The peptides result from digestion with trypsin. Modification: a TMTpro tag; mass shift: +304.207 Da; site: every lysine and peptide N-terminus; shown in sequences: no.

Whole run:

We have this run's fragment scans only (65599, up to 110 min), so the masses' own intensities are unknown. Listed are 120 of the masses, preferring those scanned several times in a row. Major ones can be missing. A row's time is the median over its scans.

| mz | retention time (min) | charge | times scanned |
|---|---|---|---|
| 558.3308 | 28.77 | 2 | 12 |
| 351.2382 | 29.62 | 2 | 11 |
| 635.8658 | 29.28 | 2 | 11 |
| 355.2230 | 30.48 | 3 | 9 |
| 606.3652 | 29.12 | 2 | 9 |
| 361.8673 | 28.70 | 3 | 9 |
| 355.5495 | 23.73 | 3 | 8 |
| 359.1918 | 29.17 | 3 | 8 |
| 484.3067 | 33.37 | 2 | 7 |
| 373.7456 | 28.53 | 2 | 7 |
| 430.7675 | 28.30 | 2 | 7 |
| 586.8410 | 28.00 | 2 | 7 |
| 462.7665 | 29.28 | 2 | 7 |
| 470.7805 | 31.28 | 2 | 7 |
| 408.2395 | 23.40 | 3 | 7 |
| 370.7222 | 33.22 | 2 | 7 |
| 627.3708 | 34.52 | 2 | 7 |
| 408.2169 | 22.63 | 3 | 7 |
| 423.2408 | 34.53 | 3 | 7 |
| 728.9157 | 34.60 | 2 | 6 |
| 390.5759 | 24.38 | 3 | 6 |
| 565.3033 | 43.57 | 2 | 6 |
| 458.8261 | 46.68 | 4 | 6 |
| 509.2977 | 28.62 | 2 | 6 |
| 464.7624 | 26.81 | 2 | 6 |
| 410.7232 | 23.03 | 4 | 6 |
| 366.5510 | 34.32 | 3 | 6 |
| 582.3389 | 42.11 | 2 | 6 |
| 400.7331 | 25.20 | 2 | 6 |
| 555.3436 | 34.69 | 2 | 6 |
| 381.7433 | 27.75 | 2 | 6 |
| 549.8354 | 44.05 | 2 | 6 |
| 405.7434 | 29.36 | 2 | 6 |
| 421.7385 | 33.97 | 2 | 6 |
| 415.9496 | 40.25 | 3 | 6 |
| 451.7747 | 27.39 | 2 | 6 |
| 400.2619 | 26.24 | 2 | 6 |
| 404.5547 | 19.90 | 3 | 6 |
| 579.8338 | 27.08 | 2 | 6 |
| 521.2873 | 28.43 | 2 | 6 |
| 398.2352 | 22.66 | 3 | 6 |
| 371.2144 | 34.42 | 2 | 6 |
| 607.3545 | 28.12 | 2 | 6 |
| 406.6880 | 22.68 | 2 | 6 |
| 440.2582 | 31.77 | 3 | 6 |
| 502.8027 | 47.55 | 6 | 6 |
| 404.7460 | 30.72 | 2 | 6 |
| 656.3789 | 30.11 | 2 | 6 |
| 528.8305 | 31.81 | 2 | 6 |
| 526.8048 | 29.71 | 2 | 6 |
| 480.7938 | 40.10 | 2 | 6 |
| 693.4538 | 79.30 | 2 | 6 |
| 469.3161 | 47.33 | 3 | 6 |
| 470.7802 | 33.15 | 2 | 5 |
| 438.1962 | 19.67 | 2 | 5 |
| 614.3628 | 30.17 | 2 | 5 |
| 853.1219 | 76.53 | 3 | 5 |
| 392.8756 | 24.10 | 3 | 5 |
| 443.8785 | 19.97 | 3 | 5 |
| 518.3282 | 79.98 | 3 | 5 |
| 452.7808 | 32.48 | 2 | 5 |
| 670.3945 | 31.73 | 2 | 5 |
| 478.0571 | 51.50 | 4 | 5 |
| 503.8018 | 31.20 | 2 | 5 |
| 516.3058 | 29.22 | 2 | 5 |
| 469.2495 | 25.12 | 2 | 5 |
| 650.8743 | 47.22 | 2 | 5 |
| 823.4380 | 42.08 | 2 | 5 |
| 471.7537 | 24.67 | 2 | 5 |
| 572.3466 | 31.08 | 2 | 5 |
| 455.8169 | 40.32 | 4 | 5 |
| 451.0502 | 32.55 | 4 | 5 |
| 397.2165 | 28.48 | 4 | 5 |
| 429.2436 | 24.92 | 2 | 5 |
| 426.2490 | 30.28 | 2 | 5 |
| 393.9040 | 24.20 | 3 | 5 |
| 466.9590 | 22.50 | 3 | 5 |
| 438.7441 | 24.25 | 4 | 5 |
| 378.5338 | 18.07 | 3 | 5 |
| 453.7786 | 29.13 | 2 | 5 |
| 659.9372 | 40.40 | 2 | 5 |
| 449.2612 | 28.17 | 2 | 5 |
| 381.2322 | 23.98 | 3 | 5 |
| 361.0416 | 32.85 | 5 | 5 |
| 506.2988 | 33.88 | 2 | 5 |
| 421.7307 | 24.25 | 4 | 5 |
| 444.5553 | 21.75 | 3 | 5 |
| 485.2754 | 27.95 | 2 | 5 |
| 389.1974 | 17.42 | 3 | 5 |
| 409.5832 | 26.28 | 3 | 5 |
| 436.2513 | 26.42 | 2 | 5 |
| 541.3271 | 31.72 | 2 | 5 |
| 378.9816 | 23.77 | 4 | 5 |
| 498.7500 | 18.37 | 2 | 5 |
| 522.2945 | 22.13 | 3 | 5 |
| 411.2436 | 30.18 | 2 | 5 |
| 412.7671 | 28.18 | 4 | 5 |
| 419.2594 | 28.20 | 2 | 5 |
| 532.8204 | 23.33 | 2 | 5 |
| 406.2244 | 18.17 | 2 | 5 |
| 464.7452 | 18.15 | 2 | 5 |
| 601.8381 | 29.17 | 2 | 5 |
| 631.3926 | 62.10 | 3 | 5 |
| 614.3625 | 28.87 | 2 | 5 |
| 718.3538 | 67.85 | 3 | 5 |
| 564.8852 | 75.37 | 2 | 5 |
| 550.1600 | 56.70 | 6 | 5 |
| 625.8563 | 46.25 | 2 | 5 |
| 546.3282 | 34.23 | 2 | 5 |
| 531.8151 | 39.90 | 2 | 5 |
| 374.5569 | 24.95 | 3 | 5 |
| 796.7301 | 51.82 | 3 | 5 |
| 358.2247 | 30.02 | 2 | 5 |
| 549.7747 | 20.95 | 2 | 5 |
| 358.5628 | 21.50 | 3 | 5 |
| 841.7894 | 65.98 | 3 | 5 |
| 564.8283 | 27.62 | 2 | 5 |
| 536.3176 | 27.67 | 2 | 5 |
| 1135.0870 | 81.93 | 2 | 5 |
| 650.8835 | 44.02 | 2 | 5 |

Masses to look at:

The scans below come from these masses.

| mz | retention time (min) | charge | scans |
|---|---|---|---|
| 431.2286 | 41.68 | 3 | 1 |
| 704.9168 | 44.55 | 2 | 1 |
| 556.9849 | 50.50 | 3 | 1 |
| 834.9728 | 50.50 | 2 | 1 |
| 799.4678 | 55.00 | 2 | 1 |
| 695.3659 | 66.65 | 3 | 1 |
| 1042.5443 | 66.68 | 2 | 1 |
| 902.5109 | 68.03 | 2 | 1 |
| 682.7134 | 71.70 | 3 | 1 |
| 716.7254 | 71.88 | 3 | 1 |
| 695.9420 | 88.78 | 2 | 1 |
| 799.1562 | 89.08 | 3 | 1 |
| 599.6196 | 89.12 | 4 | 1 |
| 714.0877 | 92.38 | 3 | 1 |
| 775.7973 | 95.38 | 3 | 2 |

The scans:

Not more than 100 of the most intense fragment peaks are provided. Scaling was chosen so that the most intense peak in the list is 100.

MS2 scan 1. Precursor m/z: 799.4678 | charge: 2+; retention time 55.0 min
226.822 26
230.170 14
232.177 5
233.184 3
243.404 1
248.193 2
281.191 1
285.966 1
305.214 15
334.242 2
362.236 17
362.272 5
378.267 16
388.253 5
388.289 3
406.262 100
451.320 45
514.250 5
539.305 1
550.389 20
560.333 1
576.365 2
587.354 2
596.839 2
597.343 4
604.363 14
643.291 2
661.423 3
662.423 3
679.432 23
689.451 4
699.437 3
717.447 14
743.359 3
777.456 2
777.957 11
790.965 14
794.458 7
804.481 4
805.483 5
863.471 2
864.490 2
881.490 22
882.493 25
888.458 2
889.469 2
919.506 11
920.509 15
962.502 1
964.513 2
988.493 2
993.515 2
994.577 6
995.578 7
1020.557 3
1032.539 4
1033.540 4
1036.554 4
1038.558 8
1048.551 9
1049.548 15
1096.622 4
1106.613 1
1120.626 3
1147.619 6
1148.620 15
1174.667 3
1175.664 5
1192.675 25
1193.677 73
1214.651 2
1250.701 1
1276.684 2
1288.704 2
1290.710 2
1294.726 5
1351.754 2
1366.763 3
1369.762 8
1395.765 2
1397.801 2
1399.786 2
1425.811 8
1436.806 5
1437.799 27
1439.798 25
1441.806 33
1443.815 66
First choice: TPTISDEVK (confidence 99%)
Assignments: 305.214 (tag ion); 378.267 (a1); 406.262 (b1); 451.320 (y1); 514.250 (int(PTISD)); 539.305 (y7-H2O++); 550.389 (y2); 576.365 (a3); 596.839 (y8++); 604.363 (b3); 643.291 (int(PTISDE)); 661.423 (y3-H2O); 679.432 (y3); 689.451 (a4); 699.437 (b4-H2O); 717.447 (b4); 794.458 (y4); 804.481 (b5); 881.490 (y5); 882.493 (y5 isotope); 919.506 (b6); 994.577 (y6); 995.578 (y6 isotope); 1020.557 (a7); 1048.551 (b7); 1147.619 (b8); 1174.667 (y8-H2O); 1192.675 (y8)

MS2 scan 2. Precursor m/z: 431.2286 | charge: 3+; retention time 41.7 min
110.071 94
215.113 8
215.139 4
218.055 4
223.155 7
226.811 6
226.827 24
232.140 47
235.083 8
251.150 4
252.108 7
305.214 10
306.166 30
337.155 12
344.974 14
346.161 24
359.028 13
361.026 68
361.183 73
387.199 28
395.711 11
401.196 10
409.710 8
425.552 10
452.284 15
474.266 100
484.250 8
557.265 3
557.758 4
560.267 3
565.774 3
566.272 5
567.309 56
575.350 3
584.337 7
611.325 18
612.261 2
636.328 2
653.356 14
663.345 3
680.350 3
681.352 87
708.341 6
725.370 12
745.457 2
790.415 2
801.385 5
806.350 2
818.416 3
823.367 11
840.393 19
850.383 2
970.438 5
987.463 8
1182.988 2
First choice: FDNHLEGR (confidence 99%)
Assignments: 110.071 (immonium H); 215.113 (y2-NH3); 223.155 (int(HL-CO)); 232.140 (y2); 251.150 (int(HL)); 252.108 (int(NH)); 305.214 (tag ion); 306.166 (y5++); 361.183 (y3); 401.196 (b4-NH3++); 409.710 (b4++); 425.552 (prec-NH3+++); 452.284 (b1); 474.266 (y4); 567.309 (b2); 611.325 (y5); 653.356 (a3); 663.345 (b3-H2O); 681.352 (b3); 708.341 (y6-NH3); 725.370 (y6); 790.415 (a4); 801.385 (b4-NH3); 818.416 (b4); 823.367 (y7-NH3); 840.393 (y7)

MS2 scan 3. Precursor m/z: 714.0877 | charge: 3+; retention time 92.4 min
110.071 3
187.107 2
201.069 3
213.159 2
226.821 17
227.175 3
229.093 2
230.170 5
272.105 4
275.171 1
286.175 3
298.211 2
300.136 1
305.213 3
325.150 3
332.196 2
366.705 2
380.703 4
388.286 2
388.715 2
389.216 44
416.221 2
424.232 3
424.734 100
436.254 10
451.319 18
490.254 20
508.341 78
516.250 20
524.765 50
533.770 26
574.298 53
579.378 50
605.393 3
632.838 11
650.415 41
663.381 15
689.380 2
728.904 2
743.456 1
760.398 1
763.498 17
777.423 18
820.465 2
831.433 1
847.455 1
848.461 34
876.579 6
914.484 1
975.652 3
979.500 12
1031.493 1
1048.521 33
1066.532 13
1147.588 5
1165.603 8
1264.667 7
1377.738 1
First choice: MLNNAMSVVILAAGK (confidence 99%)
Assignments: 187.107 (int(SV)); 213.159 (int(VI)); 227.175 (int(IL)); 229.093 (int(NN)); 286.175 (int(SVV)); 298.211 (int(ILA)); 305.213 (tag ion); 436.254 (b1); 451.319 (y1); 508.341 (y2); 579.378 (y3); 650.415 (y4); 663.381 (b3); 760.398 (b4-NH3); 763.498 (y5); 777.423 (b4); 820.465 (a5); 831.433 (b5-NH3); 848.461 (b5); 876.579 (y6); 975.652 (y7); 979.500 (b6); 1048.521 (b7-H2O); 1066.532 (b7); 1147.588 (b8-H2O); 1165.603 (b8); 1264.667 (b9)

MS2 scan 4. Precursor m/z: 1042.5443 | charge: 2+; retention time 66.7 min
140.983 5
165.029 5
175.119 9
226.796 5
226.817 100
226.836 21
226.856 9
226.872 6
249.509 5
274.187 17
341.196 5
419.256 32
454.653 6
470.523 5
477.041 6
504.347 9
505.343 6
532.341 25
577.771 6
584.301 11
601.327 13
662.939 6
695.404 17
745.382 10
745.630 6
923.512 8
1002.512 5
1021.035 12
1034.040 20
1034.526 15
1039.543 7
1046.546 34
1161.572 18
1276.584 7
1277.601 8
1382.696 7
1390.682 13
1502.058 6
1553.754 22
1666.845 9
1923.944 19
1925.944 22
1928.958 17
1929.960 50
First choice: NIYIDDSSGLTPTEVR (confidence 99%)
Assignments: 175.119 (y1); 274.187 (y2); 419.256 (b1); 504.347 (a2); 532.341 (b2); 584.301 (y5-NH3); 601.327 (y5); 695.404 (b3); 923.512 (b5); 1046.546 (y10); 1161.572 (y11); 1382.696 (b10)

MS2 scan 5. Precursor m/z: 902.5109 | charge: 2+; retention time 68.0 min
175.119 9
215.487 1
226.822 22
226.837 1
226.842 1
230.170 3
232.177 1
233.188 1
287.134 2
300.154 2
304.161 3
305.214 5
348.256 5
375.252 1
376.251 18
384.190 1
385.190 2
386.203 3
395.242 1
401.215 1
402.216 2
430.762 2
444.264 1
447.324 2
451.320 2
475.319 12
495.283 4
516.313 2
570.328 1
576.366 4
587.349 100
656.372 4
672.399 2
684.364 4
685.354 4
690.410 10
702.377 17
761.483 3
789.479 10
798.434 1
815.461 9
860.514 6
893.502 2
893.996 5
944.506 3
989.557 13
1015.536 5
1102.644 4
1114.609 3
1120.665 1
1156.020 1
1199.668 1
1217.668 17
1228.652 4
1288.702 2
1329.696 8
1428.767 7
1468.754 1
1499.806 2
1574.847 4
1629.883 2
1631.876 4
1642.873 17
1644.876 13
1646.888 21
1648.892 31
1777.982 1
First choice: AVTNVAELN(+0.98)ALVER (confidence 99%)
Assignments: 175.119 (y1); 287.134 (y2-NH3); 300.154 (int(VAE)); 304.161 (y2); 305.214 (tag ion); 348.256 (a1); 376.251 (b1); 386.203 (y3-NH3); 447.324 (a2); 475.319 (b2); 516.313 (y4); 570.328 (y5-NH3); 576.366 (b3); 587.349 (y5); 672.399 (b4-H2O); 684.364 (y6-H2O); 685.354 (y6-NH3); 690.410 (b4); 702.377 (y6); 761.483 (a5); 789.479 (b5); 798.434 (y7-NH3); 815.461 (y7); 860.514 (b6); 893.502 (prec-H2O++); 893.996 (prec-NH3++); 944.506 (y8); 989.557 (b7); 1015.536 (y9); 1102.644 (b8); 1114.609 (y10); 1199.668 (b9-H2O); 1217.668 (b9); 1228.652 (y11); 1288.702 (b10); 1329.696 (y12); 1428.767 (y13)

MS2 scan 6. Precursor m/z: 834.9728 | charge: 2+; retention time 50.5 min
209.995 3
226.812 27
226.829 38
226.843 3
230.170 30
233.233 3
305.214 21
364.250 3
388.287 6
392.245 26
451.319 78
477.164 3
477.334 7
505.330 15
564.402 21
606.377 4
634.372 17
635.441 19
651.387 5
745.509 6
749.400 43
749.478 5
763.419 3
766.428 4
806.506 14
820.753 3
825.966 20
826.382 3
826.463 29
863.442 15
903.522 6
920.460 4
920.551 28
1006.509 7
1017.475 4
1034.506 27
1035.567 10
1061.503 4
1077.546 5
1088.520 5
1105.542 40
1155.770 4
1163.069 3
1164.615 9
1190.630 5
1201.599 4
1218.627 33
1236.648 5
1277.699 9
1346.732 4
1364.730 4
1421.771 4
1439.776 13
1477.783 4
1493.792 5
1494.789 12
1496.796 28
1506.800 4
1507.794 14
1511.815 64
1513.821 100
First choice: SLEDNGNAIK (confidence 99%)
Assignments: 305.214 (tag ion); 364.250 (a1); 392.245 (b1); 451.319 (y1); 477.334 (a2); 505.330 (b2); 564.402 (y2); 606.377 (a3); 634.372 (b3); 635.441 (y3); 749.400 (b4); 749.478 (y4); 806.506 (y5); 825.966 (prec-H2O++); 826.463 (prec-NH3++); 863.442 (b5); 903.522 (y6-NH3); 920.460 (b6); 920.551 (y6); 1006.509 (a7); 1017.475 (b7-NH3); 1034.506 (b7); 1035.567 (y7); 1077.546 (a8); 1088.520 (b8-NH3); 1105.542 (b8); 1164.615 (y8); 1190.630 (a9); 1201.599 (b9-NH3); 1218.627 (b9); 1277.699 (y9)

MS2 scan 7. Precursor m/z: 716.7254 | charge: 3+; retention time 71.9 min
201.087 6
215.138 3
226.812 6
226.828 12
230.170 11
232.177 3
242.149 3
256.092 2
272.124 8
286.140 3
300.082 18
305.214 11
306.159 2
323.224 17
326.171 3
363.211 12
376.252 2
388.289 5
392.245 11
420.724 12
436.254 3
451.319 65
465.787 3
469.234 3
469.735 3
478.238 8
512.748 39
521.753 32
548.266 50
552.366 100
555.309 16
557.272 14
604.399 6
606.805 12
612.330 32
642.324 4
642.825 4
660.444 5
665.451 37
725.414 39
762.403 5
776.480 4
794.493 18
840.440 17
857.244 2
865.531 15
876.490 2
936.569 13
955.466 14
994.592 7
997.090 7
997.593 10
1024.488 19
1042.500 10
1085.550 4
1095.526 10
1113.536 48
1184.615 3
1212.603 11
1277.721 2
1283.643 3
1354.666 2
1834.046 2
First choice: SYGLDDSAVAAEITK (confidence 99%)
Assignments: 201.087 (int(AE)); 215.138 (int(IT)); 242.149 (int(AVA)); 272.124 (int(AAE)); 286.140 (int(GLD)); 305.214 (tag ion); 392.245 (b1); 451.319 (y1); 552.366 (y2); 555.309 (b2); 612.330 (b3); 665.451 (y3); 725.414 (b4); 776.480 (y4-H2O); 794.493 (y4); 840.440 (b5); 865.531 (y5); 936.569 (y6); 955.466 (b6); 1024.488 (b7-H2O); 1042.500 (b7); 1095.526 (b8-H2O); 1113.536 (b8); 1184.615 (a9); 1212.603 (b9); 1283.643 (b10); 1354.666 (b11)

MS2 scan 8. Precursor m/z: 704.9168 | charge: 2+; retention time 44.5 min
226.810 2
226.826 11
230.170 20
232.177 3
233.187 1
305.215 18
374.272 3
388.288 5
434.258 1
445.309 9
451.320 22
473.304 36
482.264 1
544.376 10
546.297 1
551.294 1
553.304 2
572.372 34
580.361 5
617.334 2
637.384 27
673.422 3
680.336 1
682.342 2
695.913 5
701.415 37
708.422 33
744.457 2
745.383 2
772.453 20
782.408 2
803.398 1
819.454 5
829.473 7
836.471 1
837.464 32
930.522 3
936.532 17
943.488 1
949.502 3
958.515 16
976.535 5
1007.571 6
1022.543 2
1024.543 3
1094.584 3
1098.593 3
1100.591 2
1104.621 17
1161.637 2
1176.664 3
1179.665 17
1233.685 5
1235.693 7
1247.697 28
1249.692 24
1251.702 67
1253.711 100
First choice: PAVEAGEK (confidence 99%)
Assignments: 305.215 (tag ion); 374.272 (a1); 445.309 (a2); 451.320 (y1); 473.304 (b2); 544.376 (a3); 572.372 (b3); 580.361 (y2); 637.384 (y3); 673.422 (a4); 695.913 (prec-H2O++); 701.415 (b4); 708.422 (y4); 744.457 (a5); 772.453 (b5); 819.454 (y5-H2O); 829.473 (b6); 837.464 (y5); 930.522 (a7); 936.532 (y6); 958.515 (b7); 1007.571 (y7)

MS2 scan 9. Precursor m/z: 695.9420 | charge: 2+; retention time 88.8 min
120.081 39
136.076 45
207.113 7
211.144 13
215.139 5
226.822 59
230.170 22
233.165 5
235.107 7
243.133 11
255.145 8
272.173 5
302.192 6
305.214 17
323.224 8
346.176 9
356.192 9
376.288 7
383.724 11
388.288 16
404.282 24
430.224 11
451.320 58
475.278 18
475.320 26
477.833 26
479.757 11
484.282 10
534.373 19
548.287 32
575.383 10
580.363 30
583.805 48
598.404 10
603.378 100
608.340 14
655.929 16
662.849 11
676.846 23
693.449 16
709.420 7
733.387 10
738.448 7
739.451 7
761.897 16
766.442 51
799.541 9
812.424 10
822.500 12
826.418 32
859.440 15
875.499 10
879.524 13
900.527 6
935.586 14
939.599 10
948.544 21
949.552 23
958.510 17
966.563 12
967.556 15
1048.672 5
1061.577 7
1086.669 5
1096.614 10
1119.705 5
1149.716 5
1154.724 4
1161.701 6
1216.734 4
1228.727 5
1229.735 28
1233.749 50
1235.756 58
First choice: FLGSLLIAPR (confidence 90%)
Assignments: 120.081 (immonium F); 255.145 (y2-NH3); 272.173 (y2); 305.214 (tag ion); 709.420 (b4); 822.500 (b5); 935.586 (b6); 939.599 (y9); 1048.672 (b7); 1119.705 (b8)
Likely also present: VAQYISFLELNQIAKK [z=4] - 451.320 (y1); 475.320 (b2); 603.378 (b3); 766.442 (b4); 879.524 (b5); 966.563 (b6)

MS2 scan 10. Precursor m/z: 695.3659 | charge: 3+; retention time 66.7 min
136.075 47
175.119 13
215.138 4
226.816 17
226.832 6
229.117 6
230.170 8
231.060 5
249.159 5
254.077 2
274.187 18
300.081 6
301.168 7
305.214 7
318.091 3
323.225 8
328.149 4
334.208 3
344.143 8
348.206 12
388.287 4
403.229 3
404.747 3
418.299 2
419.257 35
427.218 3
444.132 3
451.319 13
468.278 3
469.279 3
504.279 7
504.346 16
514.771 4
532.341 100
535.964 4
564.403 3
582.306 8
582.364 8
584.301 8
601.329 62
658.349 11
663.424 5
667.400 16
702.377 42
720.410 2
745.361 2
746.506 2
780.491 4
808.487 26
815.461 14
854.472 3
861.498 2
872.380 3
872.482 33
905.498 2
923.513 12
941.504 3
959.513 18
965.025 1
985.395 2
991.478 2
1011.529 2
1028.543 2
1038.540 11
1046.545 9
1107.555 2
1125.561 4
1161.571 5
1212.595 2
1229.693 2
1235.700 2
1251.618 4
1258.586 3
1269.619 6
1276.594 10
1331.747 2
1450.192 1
Same neutral mass as scan 4, at another charge and at about the same time. The peaks in common include scan 4's b1, b2, b5, y1, y2, y5, y10 and y11.
First choice: NIYIDDSSGLTPTEVR (confidence 99%)
Assignments: 136.075 (immonium Y); 175.119 (y1); 215.138 (int(LT)); 229.117 (int(ID)); 231.060 (int(DD)); 274.187 (y2); 300.081 (int(DDS-H2O)); 301.168 (y5++); 305.214 (tag ion); 318.091 (int(DDS)); 328.149 (int(PTE)); 344.143 (int(IDD)); 403.229 (y3); 419.257 (b1); 427.218 (int(PTEV)); 504.279 (y4); 504.346 (a2); 514.771 (y10-H2O++); 532.341 (b2); 584.301 (y5-NH3); 601.329 (y5); 702.377 (y6); 780.491 (a4); 808.487 (b4); 815.461 (y7); 854.472 (y8-H2O); 872.482 (y8); 905.498 (b5-H2O); 923.513 (b5); 941.504 (y9-H2O); 959.513 (y9); 1028.543 (y10-H2O); 1038.540 (b6); 1046.545 (y10); 1107.555 (b7-H2O); 1161.571 (y11); 1212.595 (b8); 1251.618 (b9-H2O); 1258.586 (y12-H2O); 1269.619 (b9); 1276.594 (y12)

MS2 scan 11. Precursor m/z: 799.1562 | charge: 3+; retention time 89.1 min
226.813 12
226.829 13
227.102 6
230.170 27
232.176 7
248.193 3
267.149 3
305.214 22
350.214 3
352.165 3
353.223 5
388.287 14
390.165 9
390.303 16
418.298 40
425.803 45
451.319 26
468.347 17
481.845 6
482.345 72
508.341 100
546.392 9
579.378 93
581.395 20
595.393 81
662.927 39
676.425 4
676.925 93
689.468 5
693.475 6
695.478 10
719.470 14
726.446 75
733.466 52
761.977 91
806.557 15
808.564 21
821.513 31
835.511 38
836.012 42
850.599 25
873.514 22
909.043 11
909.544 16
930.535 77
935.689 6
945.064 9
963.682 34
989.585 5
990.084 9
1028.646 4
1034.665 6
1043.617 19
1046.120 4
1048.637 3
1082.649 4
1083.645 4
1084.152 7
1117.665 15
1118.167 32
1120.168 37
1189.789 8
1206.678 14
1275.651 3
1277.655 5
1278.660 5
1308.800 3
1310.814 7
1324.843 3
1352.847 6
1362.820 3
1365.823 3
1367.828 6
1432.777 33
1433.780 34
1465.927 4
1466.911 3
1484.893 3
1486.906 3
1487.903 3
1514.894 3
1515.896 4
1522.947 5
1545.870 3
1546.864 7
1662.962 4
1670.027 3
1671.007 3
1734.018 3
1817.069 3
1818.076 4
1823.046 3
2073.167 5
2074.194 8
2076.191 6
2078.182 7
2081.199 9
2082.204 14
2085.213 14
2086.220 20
First choice: IKLPEYLGFFAGK (confidence 99%)
Assignments: 227.102 (int(PE)); 305.214 (tag ion); 352.165 (int(GFF)); 390.165 (int(PEY)); 390.303 (a1); 418.298 (b1); 425.803 (b2++); 451.319 (y1); 482.345 (b3++); 508.341 (y2); 546.392 (int(KL)); 579.378 (y3); 595.393 (b5++); 676.925 (b6++); 726.446 (y4); 733.466 (b7++); 761.977 (b8++); 835.511 (b9++); 836.012 (b9++ isotope); 850.599 (b2); 873.514 (y5); 909.043 (b10++); 909.544 (b10++ isotope); 930.535 (y6); 935.689 (a3); 963.682 (b3); 989.585 (y12++); 990.084 (y12++ isotope); 1043.617 (y7); 1189.789 (b5); 1206.678 (y8); 1324.843 (a6); 1352.847 (b6); 1432.777 (y10); 1433.780 (y10 isotope); 1465.927 (b7); 1522.947 (b8); 1545.870 (y11); 1670.027 (b9); 1817.069 (b10); 1818.076 (b10 isotope)

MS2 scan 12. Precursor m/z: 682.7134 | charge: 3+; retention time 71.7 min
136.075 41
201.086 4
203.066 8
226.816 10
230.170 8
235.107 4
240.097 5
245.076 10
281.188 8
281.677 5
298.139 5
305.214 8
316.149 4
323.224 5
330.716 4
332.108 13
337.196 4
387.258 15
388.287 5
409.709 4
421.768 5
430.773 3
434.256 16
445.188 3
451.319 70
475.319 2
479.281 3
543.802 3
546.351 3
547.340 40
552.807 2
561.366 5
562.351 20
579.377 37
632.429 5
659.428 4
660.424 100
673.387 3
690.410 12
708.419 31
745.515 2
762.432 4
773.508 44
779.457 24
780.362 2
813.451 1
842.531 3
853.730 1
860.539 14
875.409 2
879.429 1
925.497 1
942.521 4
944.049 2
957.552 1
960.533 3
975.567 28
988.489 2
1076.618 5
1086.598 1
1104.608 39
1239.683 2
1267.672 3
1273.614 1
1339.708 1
First choice: ELLLSDEYAEQK (confidence 99%)
Assignments: 136.075 (immonium Y); 201.086 (int(AE)); 203.066 (int(SD)); 235.107 (int(YA)); 245.076 (int(DE)); 281.677 (y2-NH3++); 298.139 (int(LSD-H2O)); 305.214 (tag ion); 316.149 (int(LSD)); 332.108 (int(SDE)); 434.256 (b1); 451.319 (y1); 547.340 (b2); 561.366 (y2-H2O); 562.351 (y2-NH3); 579.377 (y2); 632.429 (a3); 660.424 (b3); 690.410 (y3-H2O); 708.419 (y3); 745.515 (a4); 762.432 (y4-NH3); 773.508 (b4); 779.457 (y4); 842.531 (b5-H2O); 860.539 (b5); 925.497 (y5-NH3); 942.521 (y5); 957.552 (b6-H2O); 975.567 (b6); 1076.618 (a7); 1086.598 (b7-H2O); 1104.608 (b7); 1239.683 (a8); 1267.672 (b8); 1273.614 (y8)

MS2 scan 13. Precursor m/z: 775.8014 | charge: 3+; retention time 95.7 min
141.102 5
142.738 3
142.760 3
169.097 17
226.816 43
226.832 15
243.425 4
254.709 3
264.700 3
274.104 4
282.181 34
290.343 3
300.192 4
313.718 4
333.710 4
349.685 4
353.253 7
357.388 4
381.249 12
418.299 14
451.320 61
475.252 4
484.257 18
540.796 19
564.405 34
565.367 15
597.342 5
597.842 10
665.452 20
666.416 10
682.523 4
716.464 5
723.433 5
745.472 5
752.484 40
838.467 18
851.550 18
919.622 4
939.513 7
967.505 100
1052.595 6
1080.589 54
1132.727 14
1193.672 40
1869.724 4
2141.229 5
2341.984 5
First choice: IFTGDEILPALVSTLK (confidence 99%)
Assignments: 141.102 (int(PA-CO)); 169.097 (int(PA)); 274.104 (int(TGD)); 282.181 (int(LPA)); 300.192 (int(LVS)); 381.249 (int(PALV)); 418.299 (b1); 451.320 (y1); 564.405 (y2); 565.367 (b2); 665.452 (y3); 666.416 (b3); 723.433 (b4); 752.484 (y4); 838.467 (b5); 851.550 (y5); 939.513 (a6); 967.505 (b6); 1052.595 (a7); 1080.589 (b7); 1132.727 (y8); 1193.672 (b8)

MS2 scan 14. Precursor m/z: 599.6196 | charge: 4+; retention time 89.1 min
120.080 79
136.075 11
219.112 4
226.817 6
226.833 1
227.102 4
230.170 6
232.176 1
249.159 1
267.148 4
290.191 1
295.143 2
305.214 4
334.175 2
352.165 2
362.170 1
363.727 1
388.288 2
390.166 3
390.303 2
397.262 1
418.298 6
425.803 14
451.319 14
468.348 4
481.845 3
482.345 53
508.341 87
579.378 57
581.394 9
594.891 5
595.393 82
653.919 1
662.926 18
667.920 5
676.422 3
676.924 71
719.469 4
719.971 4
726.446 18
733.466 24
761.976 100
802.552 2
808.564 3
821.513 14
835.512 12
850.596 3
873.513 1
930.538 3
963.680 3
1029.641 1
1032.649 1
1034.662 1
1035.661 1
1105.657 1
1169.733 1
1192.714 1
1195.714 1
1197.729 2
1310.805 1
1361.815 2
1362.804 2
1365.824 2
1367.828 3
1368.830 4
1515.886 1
Same neutral mass as scan 11, at another charge and at about the same time. The peaks in common include scan 11's b8++, b9++, y1, y2, y3, y4, y5 and y6.
First choice: IKLPEYLGFFAGK (confidence 99%)
Assignments: 120.080 (immonium F); 136.075 (immonium Y); 219.112 (int(FA)); 227.102 (int(PE)); 267.148 (int(FF-CO)); 290.191 (y3++); 295.143 (int(FF)); 305.214 (tag ion); 334.175 (int(YLG)); 352.165 (int(GFF)); 363.727 (y4++); 390.166 (int(PEY)); 390.303 (a1); 418.298 (b1); 425.803 (b2++); 451.319 (y1); 482.345 (b3++); 508.341 (y2); 579.378 (y3); 595.393 (b5++); 667.920 (b6-H2O++); 676.924 (b6++); 726.446 (y4); 733.466 (b7++); 761.976 (b8++); 835.512 (b9++); 850.596 (b2); 873.513 (y5); 930.538 (y6); 963.680 (b3)

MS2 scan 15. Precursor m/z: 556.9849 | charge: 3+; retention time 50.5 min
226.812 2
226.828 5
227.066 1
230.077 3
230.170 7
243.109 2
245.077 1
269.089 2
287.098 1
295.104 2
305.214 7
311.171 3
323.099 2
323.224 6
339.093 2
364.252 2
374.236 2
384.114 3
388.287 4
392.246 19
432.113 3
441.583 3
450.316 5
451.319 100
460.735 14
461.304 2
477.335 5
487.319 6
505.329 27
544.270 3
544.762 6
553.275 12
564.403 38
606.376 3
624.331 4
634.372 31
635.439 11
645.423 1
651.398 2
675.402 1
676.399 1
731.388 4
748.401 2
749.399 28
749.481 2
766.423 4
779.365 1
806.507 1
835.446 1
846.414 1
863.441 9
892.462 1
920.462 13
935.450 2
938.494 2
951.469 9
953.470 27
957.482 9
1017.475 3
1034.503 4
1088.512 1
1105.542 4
Same neutral mass as scan 6, in a different charge state and at about the same time. The peaks in common include that scan's b6, b7, b8, y1, y2, y3, y4 and y5.
First choice: SLEDNGNAIK (confidence 99%)
Assignments: 227.066 (int(ED-H2O)); 230.077 (int(DN)); 243.109 (int(GNA)); 245.077 (int(ED)); 287.098 (int(DNG)); 305.214 (tag ion); 364.252 (a1); 392.246 (b1); 451.319 (y1); 477.335 (a2); 487.319 (b2-H2O); 505.329 (b2); 564.403 (y2); 606.376 (a3); 634.372 (b3); 635.439 (y3); 731.388 (b4-H2O); 749.399 (b4); 749.481 (y4); 806.507 (y5); 835.446 (a5); 846.414 (b5-NH3); 863.441 (b5); 892.462 (a6); 920.462 (b6); 1017.475 (b7-NH3); 1034.503 (b7); 1088.512 (b8-NH3); 1105.542 (b8)

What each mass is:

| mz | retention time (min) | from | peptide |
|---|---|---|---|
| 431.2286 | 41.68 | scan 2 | FDNHLEGR |
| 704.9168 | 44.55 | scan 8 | PAVEAGEK |
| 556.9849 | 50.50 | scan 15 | SLEDNGNAIK |
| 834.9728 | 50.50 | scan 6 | SLEDNGNAIK |
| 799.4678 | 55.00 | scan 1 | TPTISDEVK |
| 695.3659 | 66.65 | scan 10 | NIYIDDSSGLTPTEVR |
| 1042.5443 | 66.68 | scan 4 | NIYIDDSSGLTPTEVR |
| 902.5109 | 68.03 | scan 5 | AVTNVAELN(+0.98)ALVER |
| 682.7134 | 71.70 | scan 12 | ELLLSDEYAEQK |
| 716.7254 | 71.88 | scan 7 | SYGLDDSAVAAEITK |
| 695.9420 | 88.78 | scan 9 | FLGSLLIAPR |
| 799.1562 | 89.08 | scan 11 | IKLPEYLGFFAGK |
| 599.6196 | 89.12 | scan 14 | IKLPEYLGFFAGK |
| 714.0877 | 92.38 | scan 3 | MLNNAMSVVILAAGK |
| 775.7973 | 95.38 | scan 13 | IFTGDEILPALVSTLK |